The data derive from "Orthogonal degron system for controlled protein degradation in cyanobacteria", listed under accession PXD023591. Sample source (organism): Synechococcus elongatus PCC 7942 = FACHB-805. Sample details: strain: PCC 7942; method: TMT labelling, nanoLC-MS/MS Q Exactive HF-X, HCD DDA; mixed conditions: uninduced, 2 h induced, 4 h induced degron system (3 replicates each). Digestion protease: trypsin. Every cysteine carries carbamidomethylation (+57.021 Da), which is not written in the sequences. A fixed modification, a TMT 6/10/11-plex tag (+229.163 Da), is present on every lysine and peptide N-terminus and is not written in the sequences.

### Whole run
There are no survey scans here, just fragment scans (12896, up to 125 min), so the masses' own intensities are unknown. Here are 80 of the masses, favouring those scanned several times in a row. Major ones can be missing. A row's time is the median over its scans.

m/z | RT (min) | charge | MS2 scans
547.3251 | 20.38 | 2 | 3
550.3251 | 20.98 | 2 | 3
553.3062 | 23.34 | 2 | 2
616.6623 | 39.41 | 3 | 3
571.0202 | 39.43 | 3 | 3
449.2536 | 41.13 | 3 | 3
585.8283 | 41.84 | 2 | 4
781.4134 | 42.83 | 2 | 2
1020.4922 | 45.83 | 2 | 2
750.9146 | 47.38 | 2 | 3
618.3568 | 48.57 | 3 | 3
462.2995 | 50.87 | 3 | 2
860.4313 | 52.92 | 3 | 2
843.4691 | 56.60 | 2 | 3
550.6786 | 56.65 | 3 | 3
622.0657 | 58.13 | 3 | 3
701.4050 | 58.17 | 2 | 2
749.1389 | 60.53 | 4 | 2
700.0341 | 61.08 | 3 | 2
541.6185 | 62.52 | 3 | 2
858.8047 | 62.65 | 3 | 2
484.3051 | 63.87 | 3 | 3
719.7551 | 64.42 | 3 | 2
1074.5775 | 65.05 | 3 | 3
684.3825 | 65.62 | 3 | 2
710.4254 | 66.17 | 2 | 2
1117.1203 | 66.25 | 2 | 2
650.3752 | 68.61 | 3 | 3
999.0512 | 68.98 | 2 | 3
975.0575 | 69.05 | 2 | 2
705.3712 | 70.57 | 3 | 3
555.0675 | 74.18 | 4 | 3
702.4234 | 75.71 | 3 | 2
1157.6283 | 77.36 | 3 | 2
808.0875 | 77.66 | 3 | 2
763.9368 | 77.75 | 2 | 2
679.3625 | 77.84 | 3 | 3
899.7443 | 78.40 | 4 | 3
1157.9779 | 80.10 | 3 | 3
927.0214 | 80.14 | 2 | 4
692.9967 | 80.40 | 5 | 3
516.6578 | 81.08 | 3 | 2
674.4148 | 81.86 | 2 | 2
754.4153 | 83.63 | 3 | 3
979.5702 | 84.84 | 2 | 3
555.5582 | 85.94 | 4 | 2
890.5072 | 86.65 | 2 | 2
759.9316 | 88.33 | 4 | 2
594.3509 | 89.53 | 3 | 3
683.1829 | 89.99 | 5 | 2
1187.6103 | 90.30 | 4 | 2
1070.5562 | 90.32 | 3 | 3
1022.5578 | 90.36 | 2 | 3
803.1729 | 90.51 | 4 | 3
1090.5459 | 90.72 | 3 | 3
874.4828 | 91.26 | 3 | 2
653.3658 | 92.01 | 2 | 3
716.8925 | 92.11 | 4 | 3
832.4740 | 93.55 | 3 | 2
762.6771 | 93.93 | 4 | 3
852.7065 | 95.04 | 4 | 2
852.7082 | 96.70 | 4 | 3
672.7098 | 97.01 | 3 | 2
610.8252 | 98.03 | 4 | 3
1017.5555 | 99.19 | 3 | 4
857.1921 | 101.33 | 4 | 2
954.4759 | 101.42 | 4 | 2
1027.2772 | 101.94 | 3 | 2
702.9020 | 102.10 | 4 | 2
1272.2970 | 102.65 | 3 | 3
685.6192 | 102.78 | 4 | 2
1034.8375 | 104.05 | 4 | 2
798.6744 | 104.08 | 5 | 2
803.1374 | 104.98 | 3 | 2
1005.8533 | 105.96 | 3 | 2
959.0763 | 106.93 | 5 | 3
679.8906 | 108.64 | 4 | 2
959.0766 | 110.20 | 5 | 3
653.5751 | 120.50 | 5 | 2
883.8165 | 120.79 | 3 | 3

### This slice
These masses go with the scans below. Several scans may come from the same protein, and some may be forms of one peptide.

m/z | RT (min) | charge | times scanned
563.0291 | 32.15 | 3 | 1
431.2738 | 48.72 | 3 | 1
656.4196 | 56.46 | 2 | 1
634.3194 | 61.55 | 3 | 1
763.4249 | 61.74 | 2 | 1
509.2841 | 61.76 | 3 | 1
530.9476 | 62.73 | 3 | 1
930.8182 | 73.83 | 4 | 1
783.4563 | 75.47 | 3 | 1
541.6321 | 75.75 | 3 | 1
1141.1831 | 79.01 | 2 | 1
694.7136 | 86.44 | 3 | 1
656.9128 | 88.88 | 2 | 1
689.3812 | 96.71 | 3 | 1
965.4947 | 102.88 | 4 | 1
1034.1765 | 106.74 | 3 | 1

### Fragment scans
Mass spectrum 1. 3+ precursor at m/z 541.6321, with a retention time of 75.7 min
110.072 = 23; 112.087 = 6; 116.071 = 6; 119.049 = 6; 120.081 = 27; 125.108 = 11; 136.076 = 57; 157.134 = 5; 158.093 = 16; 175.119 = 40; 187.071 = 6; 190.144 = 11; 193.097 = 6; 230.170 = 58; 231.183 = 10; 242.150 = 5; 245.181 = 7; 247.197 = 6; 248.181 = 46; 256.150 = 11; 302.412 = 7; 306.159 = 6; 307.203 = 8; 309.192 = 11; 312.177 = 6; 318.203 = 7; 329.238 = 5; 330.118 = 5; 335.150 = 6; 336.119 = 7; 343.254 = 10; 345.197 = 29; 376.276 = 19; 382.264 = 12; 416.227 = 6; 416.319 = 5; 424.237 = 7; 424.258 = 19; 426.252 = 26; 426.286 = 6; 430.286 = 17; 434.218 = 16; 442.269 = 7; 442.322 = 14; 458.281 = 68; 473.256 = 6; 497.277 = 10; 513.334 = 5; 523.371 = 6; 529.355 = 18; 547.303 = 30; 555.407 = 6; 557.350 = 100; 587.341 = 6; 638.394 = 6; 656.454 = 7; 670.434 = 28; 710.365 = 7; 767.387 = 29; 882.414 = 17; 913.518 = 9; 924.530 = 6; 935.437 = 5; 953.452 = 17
Fragment annotation: [(175.119, "y1"), (306.159, "y2"), (434.218, "y3"), (547.303, "y4"), (710.365, "y5"), (767.387, "y6"), (882.414, "y7"), (953.452, "y8"), (345.197, "b1"), (458.281, "b2"), (557.350, "b3"), (670.434, "b4"), (913.518, "b7"), (158.093, "y1-NH3"), (935.437, "y8-H2O"), (430.286, "a2"), (529.355, "a3"), (187.071, "AD internal"), (242.150, "LQ internal"), (336.119, "DGY internal"), (112.087, "Imm-R-NH3"), (136.076, "Imm-Y"), (230.170, "tag ion")]
ID: DLVIADGYLQMR - 99%

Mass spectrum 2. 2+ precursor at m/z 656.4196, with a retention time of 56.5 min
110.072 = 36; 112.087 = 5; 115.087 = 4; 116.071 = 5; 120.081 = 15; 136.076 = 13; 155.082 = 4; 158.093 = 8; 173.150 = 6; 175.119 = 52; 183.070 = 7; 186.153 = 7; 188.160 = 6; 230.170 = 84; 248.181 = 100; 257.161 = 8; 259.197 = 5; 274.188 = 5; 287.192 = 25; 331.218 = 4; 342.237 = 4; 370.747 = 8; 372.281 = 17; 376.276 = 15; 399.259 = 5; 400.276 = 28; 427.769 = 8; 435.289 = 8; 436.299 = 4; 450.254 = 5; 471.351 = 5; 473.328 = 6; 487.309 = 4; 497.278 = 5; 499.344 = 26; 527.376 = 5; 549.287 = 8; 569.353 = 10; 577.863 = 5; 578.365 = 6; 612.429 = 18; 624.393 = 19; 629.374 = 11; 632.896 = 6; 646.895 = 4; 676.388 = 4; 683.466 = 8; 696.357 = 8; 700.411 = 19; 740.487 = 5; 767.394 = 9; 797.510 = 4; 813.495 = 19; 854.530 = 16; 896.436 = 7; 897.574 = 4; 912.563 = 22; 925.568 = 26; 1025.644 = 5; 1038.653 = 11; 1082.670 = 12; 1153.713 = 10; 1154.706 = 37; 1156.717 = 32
Fragment annotation: [(175.119, "y1"), (274.188, "y2"), (629.374, "y7"), (700.411, "y8"), (813.495, "y9"), (912.563, "y10"), (1025.644, "y11"), (287.192, "b1"), (400.276, "b2"), (499.344, "b3"), (612.429, "b4"), (683.466, "b5"), (740.487, "b6"), (797.510, "b7"), (854.530, "b8"), (925.568, "b9"), (1038.653, "b10"), (158.093, "y1-NH3"), (257.161, "y2-NH3"), (259.197, "a1"), (372.281, "a2"), (471.351, "a3"), (897.574, "a9"), (112.087, "Imm-R-NH3"), (230.170, "tag ion")]
ID: GIVLAGGGALVR - 99%

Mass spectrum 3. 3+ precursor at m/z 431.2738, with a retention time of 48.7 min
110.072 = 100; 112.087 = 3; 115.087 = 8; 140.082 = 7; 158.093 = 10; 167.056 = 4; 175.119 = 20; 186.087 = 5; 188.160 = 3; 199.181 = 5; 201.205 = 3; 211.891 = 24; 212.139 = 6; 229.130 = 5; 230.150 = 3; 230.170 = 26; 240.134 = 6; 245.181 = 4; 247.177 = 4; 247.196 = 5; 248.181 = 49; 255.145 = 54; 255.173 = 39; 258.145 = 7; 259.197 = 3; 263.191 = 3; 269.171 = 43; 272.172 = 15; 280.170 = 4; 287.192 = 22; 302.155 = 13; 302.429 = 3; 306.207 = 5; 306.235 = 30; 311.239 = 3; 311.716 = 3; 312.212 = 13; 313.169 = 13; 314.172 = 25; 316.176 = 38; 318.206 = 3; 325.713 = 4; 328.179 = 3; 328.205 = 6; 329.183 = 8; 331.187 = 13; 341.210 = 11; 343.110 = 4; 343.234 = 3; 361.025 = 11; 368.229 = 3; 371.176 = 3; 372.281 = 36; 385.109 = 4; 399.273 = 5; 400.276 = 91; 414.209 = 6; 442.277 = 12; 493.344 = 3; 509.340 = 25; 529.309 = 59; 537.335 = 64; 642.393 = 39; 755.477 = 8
Fragment annotation: [(175.119, "y1"), (272.172, "y2"), (442.277, "y4"), (529.309, "y5"), (642.393, "y6"), (755.477, "y7"), (287.192, "b1"), (400.276, "b2"), (537.335, "b3"), (269.171, "b3^2+"), (325.713, "b4^2+"), (158.093, "y1-NH3"), (255.145, "y2-NH3"), (368.229, "y3-NH3"), (259.197, "a1"), (372.281, "a2"), (509.340, "a3"), (240.134, "LSG-H2O internal"), (258.145, "LSG internal"), (110.072, "Imm-H"), (112.087, "Imm-R-NH3"), (230.170, "tag ion")]
ID: GLHLLSGLPR - 99%

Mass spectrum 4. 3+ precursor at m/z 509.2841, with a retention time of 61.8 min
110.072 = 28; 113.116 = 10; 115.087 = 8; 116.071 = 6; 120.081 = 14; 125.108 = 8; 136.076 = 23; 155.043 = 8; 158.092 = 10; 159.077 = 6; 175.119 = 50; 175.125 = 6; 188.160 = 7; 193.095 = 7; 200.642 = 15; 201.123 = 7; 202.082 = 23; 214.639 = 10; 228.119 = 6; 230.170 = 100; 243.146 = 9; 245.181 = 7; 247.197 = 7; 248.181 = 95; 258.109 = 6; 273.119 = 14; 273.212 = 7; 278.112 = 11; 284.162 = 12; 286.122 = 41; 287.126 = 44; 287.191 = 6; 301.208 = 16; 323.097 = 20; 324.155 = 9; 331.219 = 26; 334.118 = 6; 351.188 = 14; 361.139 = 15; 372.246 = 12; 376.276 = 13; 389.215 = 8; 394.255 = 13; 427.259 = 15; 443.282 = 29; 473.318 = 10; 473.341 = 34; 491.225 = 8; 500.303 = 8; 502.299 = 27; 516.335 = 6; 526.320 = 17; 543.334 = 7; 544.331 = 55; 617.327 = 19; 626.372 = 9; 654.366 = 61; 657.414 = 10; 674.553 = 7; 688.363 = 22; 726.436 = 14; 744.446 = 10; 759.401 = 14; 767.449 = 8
Fragment annotation: [(175.119, "y1"), (389.215, "y3"), (502.299, "y4"), (617.327, "y5"), (688.363, "y6"), (759.401, "y7"), (331.219, "b1"), (654.366, "b4"), (767.449, "b5"), (158.092, "y1-NH3"), (273.119, "y2-NH3"), (626.372, "a4"), (258.109, "AAD internal"), (324.155, "PPE internal"), (230.170, "tag ion")]
ID: TPPELAADIVDR - 99%

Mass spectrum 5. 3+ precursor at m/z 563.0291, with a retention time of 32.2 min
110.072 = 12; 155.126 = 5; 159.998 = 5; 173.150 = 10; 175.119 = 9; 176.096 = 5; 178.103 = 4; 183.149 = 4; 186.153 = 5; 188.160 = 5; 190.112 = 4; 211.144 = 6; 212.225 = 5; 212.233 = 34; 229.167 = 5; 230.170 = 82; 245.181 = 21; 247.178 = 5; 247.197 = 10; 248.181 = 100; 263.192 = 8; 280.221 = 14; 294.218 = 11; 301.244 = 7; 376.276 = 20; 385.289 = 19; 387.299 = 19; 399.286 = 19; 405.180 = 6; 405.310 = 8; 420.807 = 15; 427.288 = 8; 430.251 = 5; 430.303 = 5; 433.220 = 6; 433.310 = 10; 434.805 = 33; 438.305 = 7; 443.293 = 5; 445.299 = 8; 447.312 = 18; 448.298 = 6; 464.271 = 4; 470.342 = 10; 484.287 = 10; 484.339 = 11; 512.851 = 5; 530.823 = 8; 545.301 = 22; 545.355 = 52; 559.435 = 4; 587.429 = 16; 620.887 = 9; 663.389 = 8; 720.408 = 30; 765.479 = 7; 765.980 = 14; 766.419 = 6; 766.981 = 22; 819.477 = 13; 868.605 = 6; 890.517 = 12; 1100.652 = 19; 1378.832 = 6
Fragment annotation: [(376.276, "y1"), (447.312, "y2"), (663.389, "y4"), (720.408, "y5"), (819.477, "y6"), (890.517, "y7"), (1100.652, "y9"), (587.429, "b1"), (294.218, "b1^2+"), (399.286, "b3^2+"), (868.605, "b4"), (434.805, "b4^2+"), (484.339, "b5^2+"), (512.851, "b6^2+"), (620.887, "b8^2+"), (559.435, "a1"), (230.170, "tag ion")]
ID: KPLAVGSEAK - 99%

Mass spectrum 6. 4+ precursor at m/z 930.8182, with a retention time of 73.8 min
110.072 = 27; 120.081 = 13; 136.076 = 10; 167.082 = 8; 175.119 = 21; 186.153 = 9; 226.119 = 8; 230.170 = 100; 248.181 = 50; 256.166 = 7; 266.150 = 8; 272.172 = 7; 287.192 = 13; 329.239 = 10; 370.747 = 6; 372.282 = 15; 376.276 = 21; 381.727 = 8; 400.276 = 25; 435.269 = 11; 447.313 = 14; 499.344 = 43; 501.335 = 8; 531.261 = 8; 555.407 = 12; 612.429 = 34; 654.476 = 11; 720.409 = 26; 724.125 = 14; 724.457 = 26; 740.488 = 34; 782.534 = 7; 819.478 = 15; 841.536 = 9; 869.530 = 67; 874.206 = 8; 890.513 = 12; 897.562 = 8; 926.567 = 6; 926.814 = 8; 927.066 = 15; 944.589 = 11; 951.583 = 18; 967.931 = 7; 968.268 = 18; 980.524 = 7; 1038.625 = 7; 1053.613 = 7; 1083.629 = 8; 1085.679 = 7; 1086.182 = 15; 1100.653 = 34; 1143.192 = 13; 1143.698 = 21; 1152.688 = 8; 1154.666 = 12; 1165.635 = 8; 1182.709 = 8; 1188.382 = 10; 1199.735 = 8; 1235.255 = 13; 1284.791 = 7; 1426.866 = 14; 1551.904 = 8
Relative to scan 5, this peptide measures about 2033.18 Da heavier. Shared peaks include scan 5's y1, y2, y5, y6, y7 and y9.
Fragment annotation: [(376.276, "y1"), (447.313, "y2"), (720.409, "y5"), (819.478, "y6"), (890.513, "y7"), (1100.653, "y9"), (1085.679, "y14^2+"), (724.125, "y14^3+"), (1143.192, "y15^2+"), (1199.735, "y16^2+"), (1235.255, "y17^2+"), (1284.791, "y18^2+"), (287.192, "b1"), (400.276, "b2"), (499.344, "b3"), (612.429, "b4"), (740.488, "b5"), (869.530, "b6"), (1053.613, "b8"), (1152.688, "b9"), (874.206, "b18^3+"), (967.931, "b21^3+"), (1083.629, "y9-NH3"), (372.282, "a2"), (841.536, "a6"), (926.567, "parent-NH3^4+"), (230.170, "tag ion"), (724.457, "y14^3+ iso1"), (926.814, "parent-NH3^4+ iso1"), (927.066, "parent-NH3^4+ iso2"), (968.268, "b21^3+ iso1"), (1086.182, "y14^2+ iso1"), (1143.698, "y15^2+ iso1")]
ID: GIVLQEPSVVAIDQNLKKPLAVGSEAK - 99%

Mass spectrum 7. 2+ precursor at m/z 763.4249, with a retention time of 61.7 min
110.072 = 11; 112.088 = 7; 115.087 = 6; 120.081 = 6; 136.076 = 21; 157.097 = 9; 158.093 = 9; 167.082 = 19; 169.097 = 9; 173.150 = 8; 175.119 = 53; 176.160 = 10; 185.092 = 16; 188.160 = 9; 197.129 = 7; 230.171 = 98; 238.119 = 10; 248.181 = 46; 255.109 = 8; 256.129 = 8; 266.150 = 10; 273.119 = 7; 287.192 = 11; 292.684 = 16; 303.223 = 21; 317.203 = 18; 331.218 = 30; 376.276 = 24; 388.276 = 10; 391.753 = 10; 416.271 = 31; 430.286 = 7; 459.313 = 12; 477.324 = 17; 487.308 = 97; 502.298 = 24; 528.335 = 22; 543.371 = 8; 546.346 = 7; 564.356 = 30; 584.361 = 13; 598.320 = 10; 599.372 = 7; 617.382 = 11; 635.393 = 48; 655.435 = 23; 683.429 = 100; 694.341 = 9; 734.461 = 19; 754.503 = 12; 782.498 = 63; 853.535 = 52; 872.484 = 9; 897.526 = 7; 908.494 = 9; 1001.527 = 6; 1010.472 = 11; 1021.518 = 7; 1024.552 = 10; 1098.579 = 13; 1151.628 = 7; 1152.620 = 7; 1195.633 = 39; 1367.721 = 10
The same neutral mass as scan 4, at another charge and at about the same time. The peaks in common include that scan's b1, y1 and y4.
Fragment annotation: [(175.119, "y1"), (502.298, "y4"), (872.484, "y8"), (1001.527, "y9"), (1098.579, "y10"), (1195.633, "y11"), (598.320, "y11^2+"), (331.218, "b1"), (1024.552, "b8"), (158.093, "y1-NH3"), (273.119, "y2-NH3"), (303.223, "a1"), (112.088, "Imm-R-NH3"), (230.171, "tag ion")]
ID: TPPELAADIVDR - 99%

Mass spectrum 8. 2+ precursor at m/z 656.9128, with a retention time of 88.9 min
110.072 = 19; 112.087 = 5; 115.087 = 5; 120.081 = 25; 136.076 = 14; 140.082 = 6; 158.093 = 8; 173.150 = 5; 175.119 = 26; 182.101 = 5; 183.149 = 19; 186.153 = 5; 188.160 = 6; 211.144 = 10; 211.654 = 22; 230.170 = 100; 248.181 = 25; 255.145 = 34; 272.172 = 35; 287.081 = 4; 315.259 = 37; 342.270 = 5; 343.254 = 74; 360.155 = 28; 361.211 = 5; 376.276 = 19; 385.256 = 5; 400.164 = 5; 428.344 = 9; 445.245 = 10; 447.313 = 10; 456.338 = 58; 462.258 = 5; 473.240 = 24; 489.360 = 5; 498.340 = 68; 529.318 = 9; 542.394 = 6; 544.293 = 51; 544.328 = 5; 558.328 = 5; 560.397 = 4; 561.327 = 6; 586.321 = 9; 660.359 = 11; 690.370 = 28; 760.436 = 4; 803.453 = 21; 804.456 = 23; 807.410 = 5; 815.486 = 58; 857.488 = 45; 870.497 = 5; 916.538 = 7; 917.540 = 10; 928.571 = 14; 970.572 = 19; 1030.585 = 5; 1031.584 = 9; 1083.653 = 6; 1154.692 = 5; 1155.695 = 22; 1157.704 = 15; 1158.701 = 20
Fragment annotation: [(175.119, "y1"), (272.172, "y2"), (385.256, "y3"), (498.340, "y4"), (760.436, "y6"), (857.488, "y7"), (970.572, "y8"), (343.254, "b1"), (456.338, "b2"), (815.486, "b5"), (928.571, "b6"), (158.093, "y1-NH3"), (255.145, "y2-NH3"), (315.259, "a1"), (428.344, "a2"), (183.149, "IP-CO internal"), (211.144, "IP internal"), (360.155, "PFD internal"), (473.240, "IPFD internal"), (586.321, "PFDII internal"), (112.087, "Imm-R-NH3"), (120.081, "Imm-F"), (230.170, "tag ion")]
ID: IIPFDIIPR - 99%

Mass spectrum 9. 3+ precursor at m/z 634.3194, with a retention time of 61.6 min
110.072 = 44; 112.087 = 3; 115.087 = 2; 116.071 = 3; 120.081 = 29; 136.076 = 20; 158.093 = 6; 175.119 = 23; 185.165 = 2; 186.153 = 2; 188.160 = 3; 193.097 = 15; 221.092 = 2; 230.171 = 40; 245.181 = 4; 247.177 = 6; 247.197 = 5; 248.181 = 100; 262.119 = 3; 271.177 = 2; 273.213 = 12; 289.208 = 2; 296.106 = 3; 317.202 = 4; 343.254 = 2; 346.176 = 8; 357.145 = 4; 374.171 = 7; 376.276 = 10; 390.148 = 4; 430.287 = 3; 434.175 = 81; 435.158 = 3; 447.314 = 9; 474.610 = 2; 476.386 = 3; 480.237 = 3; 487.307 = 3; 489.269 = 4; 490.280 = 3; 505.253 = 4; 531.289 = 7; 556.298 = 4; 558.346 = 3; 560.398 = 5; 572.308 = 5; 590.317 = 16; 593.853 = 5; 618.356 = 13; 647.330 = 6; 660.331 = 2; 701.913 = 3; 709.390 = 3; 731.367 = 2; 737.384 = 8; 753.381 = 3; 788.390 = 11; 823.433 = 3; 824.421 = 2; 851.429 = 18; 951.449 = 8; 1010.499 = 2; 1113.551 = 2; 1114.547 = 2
Fragment annotation: [(175.119, "y1"), (531.289, "y5"), (660.331, "y6"), (731.367, "y7"), (788.390, "y8"), (951.449, "y9"), (489.269, "b3"), (590.317, "b4"), (737.384, "b5"), (851.429, "b6"), (1113.551, "b8"), (158.093, "y1-NH3"), (572.308, "b4-H2O"), (709.390, "a5"), (823.433, "a6"), (112.087, "Imm-R-NH3"), (120.081, "Imm-F"), (136.076, "Imm-Y"), (230.171, "tag ion"), (1114.547, "b8 iso1")]
ID: MGATFNVYGAEGGIER - 99%

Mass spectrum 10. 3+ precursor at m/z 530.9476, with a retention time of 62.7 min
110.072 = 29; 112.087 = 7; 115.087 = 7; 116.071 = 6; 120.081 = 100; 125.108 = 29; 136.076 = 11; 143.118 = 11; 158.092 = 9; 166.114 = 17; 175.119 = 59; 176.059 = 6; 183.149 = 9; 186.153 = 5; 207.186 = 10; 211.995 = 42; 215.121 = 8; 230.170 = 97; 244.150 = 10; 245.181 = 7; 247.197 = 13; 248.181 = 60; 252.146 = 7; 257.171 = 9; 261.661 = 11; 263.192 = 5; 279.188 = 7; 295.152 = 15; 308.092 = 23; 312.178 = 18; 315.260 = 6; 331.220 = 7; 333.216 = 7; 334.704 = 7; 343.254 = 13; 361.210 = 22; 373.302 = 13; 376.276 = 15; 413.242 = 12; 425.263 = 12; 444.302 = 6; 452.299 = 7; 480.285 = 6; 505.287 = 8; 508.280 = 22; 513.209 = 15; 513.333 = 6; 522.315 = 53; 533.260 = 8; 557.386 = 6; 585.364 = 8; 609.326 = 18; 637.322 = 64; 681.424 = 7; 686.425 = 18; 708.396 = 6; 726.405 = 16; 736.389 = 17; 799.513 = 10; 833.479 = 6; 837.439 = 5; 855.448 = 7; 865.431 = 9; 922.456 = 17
Fragment annotation: [(175.119, "y1"), (312.178, "y2"), (425.263, "y3"), (522.315, "y4"), (261.661, "y4^2+"), (726.405, "y6"), (855.448, "y7"), (361.210, "b1"), (508.280, "b2"), (637.322, "b3"), (736.389, "b4"), (865.431, "b5"), (922.456, "b6"), (158.092, "y1-NH3"), (295.152, "y2-NH3"), (505.287, "y4-NH3"), (837.439, "y7-H2O"), (333.216, "a1"), (480.285, "a2"), (609.326, "a3"), (708.396, "a4"), (110.072, "Imm-H"), (112.087, "Imm-R-NH3"), (120.081, "Imm-F"), (230.170, "tag ion")]
ID: MFEVEGFPIHR - 99%

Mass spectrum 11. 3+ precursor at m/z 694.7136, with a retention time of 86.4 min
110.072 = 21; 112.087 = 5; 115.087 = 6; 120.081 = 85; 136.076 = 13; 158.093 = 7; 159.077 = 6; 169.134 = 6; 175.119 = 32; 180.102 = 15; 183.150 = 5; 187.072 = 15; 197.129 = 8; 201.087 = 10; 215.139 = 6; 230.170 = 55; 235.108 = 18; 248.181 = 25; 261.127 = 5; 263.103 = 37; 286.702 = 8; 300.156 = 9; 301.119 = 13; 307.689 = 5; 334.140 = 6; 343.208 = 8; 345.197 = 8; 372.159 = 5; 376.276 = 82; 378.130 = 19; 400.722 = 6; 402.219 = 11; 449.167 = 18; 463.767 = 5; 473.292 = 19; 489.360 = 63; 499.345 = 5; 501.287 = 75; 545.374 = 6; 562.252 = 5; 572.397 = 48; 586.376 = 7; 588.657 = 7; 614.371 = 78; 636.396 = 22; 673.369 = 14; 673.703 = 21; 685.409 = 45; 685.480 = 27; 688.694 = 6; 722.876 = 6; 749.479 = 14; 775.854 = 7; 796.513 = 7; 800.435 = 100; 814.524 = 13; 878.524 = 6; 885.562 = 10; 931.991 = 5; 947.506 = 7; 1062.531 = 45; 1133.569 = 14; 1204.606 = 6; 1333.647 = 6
Fragment annotation: [(376.276, "y1"), (489.360, "y2"), (636.396, "y3"), (749.479, "y4"), (878.524, "y5"), (345.197, "b1"), (402.219, "b2"), (501.287, "b3"), (614.371, "b4"), (685.409, "b5"), (800.435, "b6"), (947.506, "b7"), (1062.531, "b8"), (1133.569, "b9"), (1204.606, "b10"), (1333.647, "b11"), (572.397, "y3-CH4SO"), (685.480, "y4-CH4SO"), (814.524, "y5-CH4SO"), (885.562, "y6-CH4SO"), (473.292, "a3"), (586.376, "a4"), (159.077, "AD-CO internal"), (187.072, "AD internal"), (201.087, "AE internal"), (235.108, "DF-CO internal"), (261.127, "LM[+15.9949] internal"), (263.103, "DF internal"), (300.156, "IAD internal"), (334.140, "ADF internal"), (378.130, "DFD internal"), (449.167, "ADFD internal"), (120.081, "Imm-F"), (230.170, "tag ion")]
ID: DGVIADFDAAELM[+15.9949]LK - 99%

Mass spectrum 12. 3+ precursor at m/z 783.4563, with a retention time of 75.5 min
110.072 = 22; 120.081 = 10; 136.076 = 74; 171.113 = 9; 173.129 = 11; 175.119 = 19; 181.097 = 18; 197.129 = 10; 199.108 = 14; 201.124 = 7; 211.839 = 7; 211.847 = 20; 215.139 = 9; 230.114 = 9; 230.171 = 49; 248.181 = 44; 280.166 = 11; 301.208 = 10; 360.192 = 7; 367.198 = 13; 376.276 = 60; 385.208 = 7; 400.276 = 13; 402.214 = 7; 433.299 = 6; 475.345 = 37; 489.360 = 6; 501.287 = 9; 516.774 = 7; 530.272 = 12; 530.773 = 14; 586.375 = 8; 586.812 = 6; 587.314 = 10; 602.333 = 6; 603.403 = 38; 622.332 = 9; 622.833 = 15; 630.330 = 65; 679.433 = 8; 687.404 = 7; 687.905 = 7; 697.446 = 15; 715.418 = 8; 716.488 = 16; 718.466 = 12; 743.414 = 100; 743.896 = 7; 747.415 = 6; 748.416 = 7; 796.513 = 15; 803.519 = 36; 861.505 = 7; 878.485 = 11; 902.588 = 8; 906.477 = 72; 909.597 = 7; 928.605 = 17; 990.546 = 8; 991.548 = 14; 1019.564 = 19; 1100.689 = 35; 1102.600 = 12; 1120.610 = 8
Fragment annotation: [(376.276, "y1"), (475.345, "y2"), (603.403, "y3"), (716.488, "y4"), (803.519, "y5"), (902.588, "y6"), (1100.689, "y8"), (301.208, "b1"), (501.287, "b3"), (630.330, "b4"), (743.414, "b5"), (906.477, "b6"), (1019.564, "b7"), (1120.610, "b8"), (586.375, "y3-NH3"), (1102.600, "b8-H2O"), (602.333, "a4"), (715.418, "a5"), (878.485, "a6"), (171.113, "PT-CO internal"), (173.129, "TV-CO internal"), (181.097, "PT-H2O internal"), (197.129, "LT-H2O internal"), (199.108, "PT internal"), (201.124, "TV internal"), (215.139, "LT internal"), (230.114, "TQ internal"), (385.208, "PTVS internal"), (136.076, "Imm-Y"), (230.171, "tag ion")]
ID: AAEELYLTQPTVSIQVK - 99%
Apparently also in the isolation window: AVPVTVIQAGPCPITQIK [z=3] - b2 400.276, y2 489.360, b5 697.446, y4 718.466, b6 796.513, b7 909.597, y6 928.605

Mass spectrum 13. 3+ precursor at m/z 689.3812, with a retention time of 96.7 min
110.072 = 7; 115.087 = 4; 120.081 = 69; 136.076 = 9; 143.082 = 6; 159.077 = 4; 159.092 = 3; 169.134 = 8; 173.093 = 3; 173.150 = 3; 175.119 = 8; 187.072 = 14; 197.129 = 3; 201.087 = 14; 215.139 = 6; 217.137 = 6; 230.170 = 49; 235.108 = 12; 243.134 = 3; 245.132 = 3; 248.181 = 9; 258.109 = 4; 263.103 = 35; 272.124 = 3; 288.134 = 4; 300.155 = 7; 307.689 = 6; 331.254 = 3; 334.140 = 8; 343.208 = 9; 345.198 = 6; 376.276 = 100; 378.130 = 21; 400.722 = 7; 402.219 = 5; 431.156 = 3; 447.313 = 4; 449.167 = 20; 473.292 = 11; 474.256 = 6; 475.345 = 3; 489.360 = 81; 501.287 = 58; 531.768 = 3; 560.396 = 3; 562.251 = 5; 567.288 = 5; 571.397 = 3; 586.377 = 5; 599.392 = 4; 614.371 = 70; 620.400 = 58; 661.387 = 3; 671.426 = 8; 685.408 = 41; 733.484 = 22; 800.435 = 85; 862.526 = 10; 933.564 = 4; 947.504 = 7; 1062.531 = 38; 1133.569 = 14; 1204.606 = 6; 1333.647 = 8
Compared with scan 11, this peptide measures about 16.00 Da lighter. Recurring here: that scan's b6, b7, b8, b9, b10, b11, y1 and y2. Moved by the same mass: that scan's y3 to 620.400, y4 to 733.484, y5 to 862.526.
Fragment annotation: [(376.276, "y1"), (489.360, "y2"), (620.400, "y3"), (733.484, "y4"), (862.526, "y5"), (933.564, "y6"), (345.198, "b1"), (402.219, "b2"), (501.287, "b3"), (614.371, "b4"), (685.408, "b5"), (800.435, "b6"), (947.504, "b7"), (1062.531, "b8"), (1133.569, "b9"), (1204.606, "b10"), (1333.647, "b11"), (473.292, "a3"), (586.377, "a4"), (115.087, "AA-CO internal"), (143.082, "AA internal"), (159.077, "AD-CO internal"), (173.093, "AE-CO internal"), (187.072, "AD internal"), (201.087, "AE internal"), (215.139, "EL-CO internal"), (217.137, "LM-CO internal"), (235.108, "DF-CO internal"), (243.134, "EL internal"), (245.132, "LM internal"), (258.109, "DAA internal"), (263.103, "DF internal"), (272.124, "AAE internal"), (300.155, "IAD internal"), (334.140, "ADF internal"), (378.130, "DFD internal"), (449.167, "ADFD internal"), (120.081, "Imm-F"), (230.170, "tag ion")]
ID: DGVIADFDAAELMLK - 99%

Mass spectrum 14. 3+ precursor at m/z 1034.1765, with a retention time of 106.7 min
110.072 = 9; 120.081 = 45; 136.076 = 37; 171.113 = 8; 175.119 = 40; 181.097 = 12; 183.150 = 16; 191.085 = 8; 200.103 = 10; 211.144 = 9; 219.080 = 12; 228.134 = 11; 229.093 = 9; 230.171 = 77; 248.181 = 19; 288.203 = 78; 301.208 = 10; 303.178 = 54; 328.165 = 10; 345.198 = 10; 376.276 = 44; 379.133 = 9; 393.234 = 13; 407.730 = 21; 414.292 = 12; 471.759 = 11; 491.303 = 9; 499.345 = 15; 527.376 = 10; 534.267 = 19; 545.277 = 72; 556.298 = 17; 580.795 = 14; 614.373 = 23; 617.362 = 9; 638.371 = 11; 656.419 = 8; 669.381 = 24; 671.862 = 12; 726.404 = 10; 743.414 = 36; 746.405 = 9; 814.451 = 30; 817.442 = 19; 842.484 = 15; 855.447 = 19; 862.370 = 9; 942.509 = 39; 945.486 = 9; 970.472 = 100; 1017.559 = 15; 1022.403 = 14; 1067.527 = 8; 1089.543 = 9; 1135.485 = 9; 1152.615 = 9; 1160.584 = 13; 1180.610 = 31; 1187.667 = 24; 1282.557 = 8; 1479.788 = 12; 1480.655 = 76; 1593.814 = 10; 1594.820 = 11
Fragment annotation: [(175.119, "y1"), (303.178, "y2"), (862.370, "y6"), (1022.403, "y7"), (1135.485, "y8"), (1282.557, "y9"), (1480.655, "y11"), (393.234, "b1"), (556.298, "b2"), (669.381, "b3"), (726.404, "b4"), (855.447, "b5"), (970.472, "b6"), (1067.527, "b7"), (1180.610, "b8"), (1152.615, "a8"), (328.165, "NNV internal"), (120.081, "Imm-F"), (136.076, "Imm-Y"), (230.171, "tag ion")]
ID: YYLGEDPILNNVPTFLCWEEDQR - 99%
Apparently also in the isolation window: GLVDEAQM[+15.9949]AFVVDYQGLTVAEITDLR [z=3] - y2 288.203, b3 499.345, b4 614.373, y5 617.362, b5 743.414, y6 746.405, b6 814.451, y7 817.442, b7 942.509, y9 1017.559, b8 1089.543, b9 1160.584, y11 1187.667, y14 1593.814

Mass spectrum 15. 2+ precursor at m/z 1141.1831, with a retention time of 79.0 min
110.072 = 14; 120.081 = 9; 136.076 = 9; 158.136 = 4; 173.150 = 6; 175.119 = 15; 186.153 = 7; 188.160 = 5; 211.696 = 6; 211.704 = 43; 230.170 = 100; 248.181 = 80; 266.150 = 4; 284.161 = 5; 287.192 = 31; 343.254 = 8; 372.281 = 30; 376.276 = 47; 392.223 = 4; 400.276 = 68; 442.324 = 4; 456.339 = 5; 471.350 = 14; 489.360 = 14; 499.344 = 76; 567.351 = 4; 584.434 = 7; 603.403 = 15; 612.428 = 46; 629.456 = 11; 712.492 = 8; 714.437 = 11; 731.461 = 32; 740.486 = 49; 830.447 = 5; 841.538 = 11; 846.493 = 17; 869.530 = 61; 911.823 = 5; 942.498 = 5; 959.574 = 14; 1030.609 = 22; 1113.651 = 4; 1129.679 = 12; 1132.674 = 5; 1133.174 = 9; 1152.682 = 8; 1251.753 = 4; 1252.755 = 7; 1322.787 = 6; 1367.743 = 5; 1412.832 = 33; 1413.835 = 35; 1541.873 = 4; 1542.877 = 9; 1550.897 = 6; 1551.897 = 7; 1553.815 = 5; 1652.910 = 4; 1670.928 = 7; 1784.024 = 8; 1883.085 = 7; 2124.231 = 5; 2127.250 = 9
Against scan 6, this peptide measures about 1438.89 Da lighter. Shared peaks include that scan's b1, b2, b3, b4, b5, b6, b9 and y1.
Fragment annotation: [(376.276, "y1"), (489.360, "y2"), (603.403, "y3"), (731.461, "y4"), (846.493, "y5"), (959.574, "y6"), (1030.609, "y7"), (1129.679, "y8"), (1412.832, "y11"), (1541.873, "y12"), (287.192, "b1"), (400.276, "b2"), (499.344, "b3"), (612.428, "b4"), (740.486, "b5"), (869.530, "b6"), (1152.682, "b9"), (1251.753, "b10"), (1322.787, "b11"), (1550.897, "b13"), (714.437, "y4-NH3"), (1652.910, "y13-NH3"), (372.281, "a2"), (471.350, "a3"), (584.434, "a4"), (712.492, "a5"), (841.538, "a6"), (1132.674, "parent-NH3^2+"), (266.150, "PSV-H2O internal"), (284.161, "PSV internal"), (567.351, "PSVVAI internal"), (230.170, "tag ion"), (1133.174, "parent-NH3^2+ iso1"), (1413.835, "y11 iso1"), (1551.897, "b13 iso1")]
ID: GIVLQEPSVVAIDQNLK - 99%

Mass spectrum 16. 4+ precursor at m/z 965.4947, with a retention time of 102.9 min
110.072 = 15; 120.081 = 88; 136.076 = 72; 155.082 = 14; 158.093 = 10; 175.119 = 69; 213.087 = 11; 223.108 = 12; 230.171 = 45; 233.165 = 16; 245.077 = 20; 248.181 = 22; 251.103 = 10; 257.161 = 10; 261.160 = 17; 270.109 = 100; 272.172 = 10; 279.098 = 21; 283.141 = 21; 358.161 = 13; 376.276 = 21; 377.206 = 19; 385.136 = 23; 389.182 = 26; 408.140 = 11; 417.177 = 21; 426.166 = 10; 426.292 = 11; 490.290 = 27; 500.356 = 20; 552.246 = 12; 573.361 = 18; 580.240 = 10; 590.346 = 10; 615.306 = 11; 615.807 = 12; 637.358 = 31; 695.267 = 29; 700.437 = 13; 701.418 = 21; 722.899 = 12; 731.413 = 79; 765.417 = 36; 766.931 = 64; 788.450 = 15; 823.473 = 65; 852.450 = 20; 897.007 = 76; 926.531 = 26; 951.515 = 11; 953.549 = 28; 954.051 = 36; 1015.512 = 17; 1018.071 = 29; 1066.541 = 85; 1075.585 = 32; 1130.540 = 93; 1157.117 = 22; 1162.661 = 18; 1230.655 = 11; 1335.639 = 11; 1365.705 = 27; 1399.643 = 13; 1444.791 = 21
Fragment annotation: [(175.119, "y1"), (500.356, "y4"), (700.437, "y6"), (926.531, "y8"), (590.346, "y10^2+"), (731.413, "y13^2+"), (766.931, "y14^2+"), (823.473, "y15^2+"), (897.007, "y16^2+"), (953.549, "y17^2+"), (1018.071, "y18^2+"), (1075.585, "y19^2+"), (1157.117, "y20^2+"), (1230.655, "y21^2+"), (377.206, "b1"), (490.290, "b2"), (637.358, "b3"), (765.417, "b4"), (852.450, "b5"), (1015.512, "b6"), (1130.540, "b7"), (1399.643, "b10"), (158.093, "y1-NH3"), (257.161, "y2-NH3"), (1162.661, "y10-NH3"), (1444.791, "y13-NH3"), (722.899, "y13-NH3^2+"), (426.292, "b2-CH4SO"), (573.361, "b3-CH4SO"), (701.418, "b4-CH4SO"), (788.450, "b5-CH4SO"), (951.515, "b6-CH4SO"), (1066.541, "b7-CH4SO"), (1335.639, "b10-CH4SO"), (155.082, "PG internal"), (213.087, "DP internal"), (223.108, "SY-CO internal"), (233.165, "LF-CO internal"), (245.077, "DE internal"), (251.103, "SY internal"), (261.160, "LF internal"), (270.109, "DPG internal"), (279.098, "YD internal"), (283.141, "PGQ internal"), (358.161, "DEL internal"), (385.136, "DPGD internal"), (408.140, "YDE internal"), (417.177, "PGDF internal"), (426.166, "DFY internal"), (580.240, "PGDFY internal"), (695.267, "PGDFYD internal"), (120.081, "Imm-F"), (136.076, "Imm-Y"), (230.171, "tag ion"), (954.051, "y17^2+ iso1")]
ID: M[+15.9949]LFQSYDPGDFYDELFLAPGQPRPEAELLVR - 99%

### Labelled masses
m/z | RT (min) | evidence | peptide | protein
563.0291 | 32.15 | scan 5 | KPLAVGSEAK | mreB
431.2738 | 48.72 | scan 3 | GLHLLSGLPR | mreB
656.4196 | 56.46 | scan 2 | GIVLAGGGALVR | mreB
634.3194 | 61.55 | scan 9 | MGATFNVYGAEGGIER | Circularly permuted ATP-grasp type 2 domain-containing protein (Q31PF7)
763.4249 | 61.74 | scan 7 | TPPELAADIVDR | mreB
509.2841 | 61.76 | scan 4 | TPPELAADIVDR | mreB
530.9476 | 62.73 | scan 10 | MFEVEGFPIHR | cmpR
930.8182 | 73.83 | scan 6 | GIVLQEPSVVAIDQNLKKPLAVGSEAK | mreB
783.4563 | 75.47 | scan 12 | AAEELYLTQPTVSIQVK | cmpR
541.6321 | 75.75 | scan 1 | DLVIADGYLQMR | Circularly permuted ATP-grasp type 2 domain-containing protein (Q31PF7)
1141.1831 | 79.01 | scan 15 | GIVLQEPSVVAIDQNLK | mreB
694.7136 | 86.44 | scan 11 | DGVIADFDAAELM[+15.9949]LK | mreB
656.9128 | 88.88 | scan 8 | IIPFDIIPR | Circularly permuted ATP-grasp type 2 domain-containing protein (Q31PF7)
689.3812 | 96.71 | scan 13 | DGVIADFDAAELMLK | mreB
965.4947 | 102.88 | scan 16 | M[+15.9949]LFQSYDPGDFYDELFLAPGQPRPEAELLVR | Circularly permuted ATP-grasp type 2 domain-containing protein (Q31PF7)
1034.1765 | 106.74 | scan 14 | YYLGEDPILNNVPTFLCWEEDQR | Circularly permuted ATP-grasp type 2 domain-containing protein (Q31PF7)

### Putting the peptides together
- Scans 1, 8, 9, 14 and 16: 5 peptides of Circularly permuted ATP-grasp type 2 domain-containing protein (Synpcc7942_1032, Q31PF7). These scans cover residues 1-31, 55-79, 254-265 and 336-358 of its 488 residues.
- Scans 2, 3, 4, 5, 6, 7, 11, 13 and 15: 7 peptides of Cell shape-determining protein MreB (mreB, Q31RI7). These scans cover residues 30-56, 74-88, 234-243 and 274-297 of its 345 residues.
- Scans 10 and 12: 2 peptides of HTH-type transcriptional activator CmpR (cmpR, Q9F1R2). These scans cover residues 24-40 and 258-268 of its 323 residues.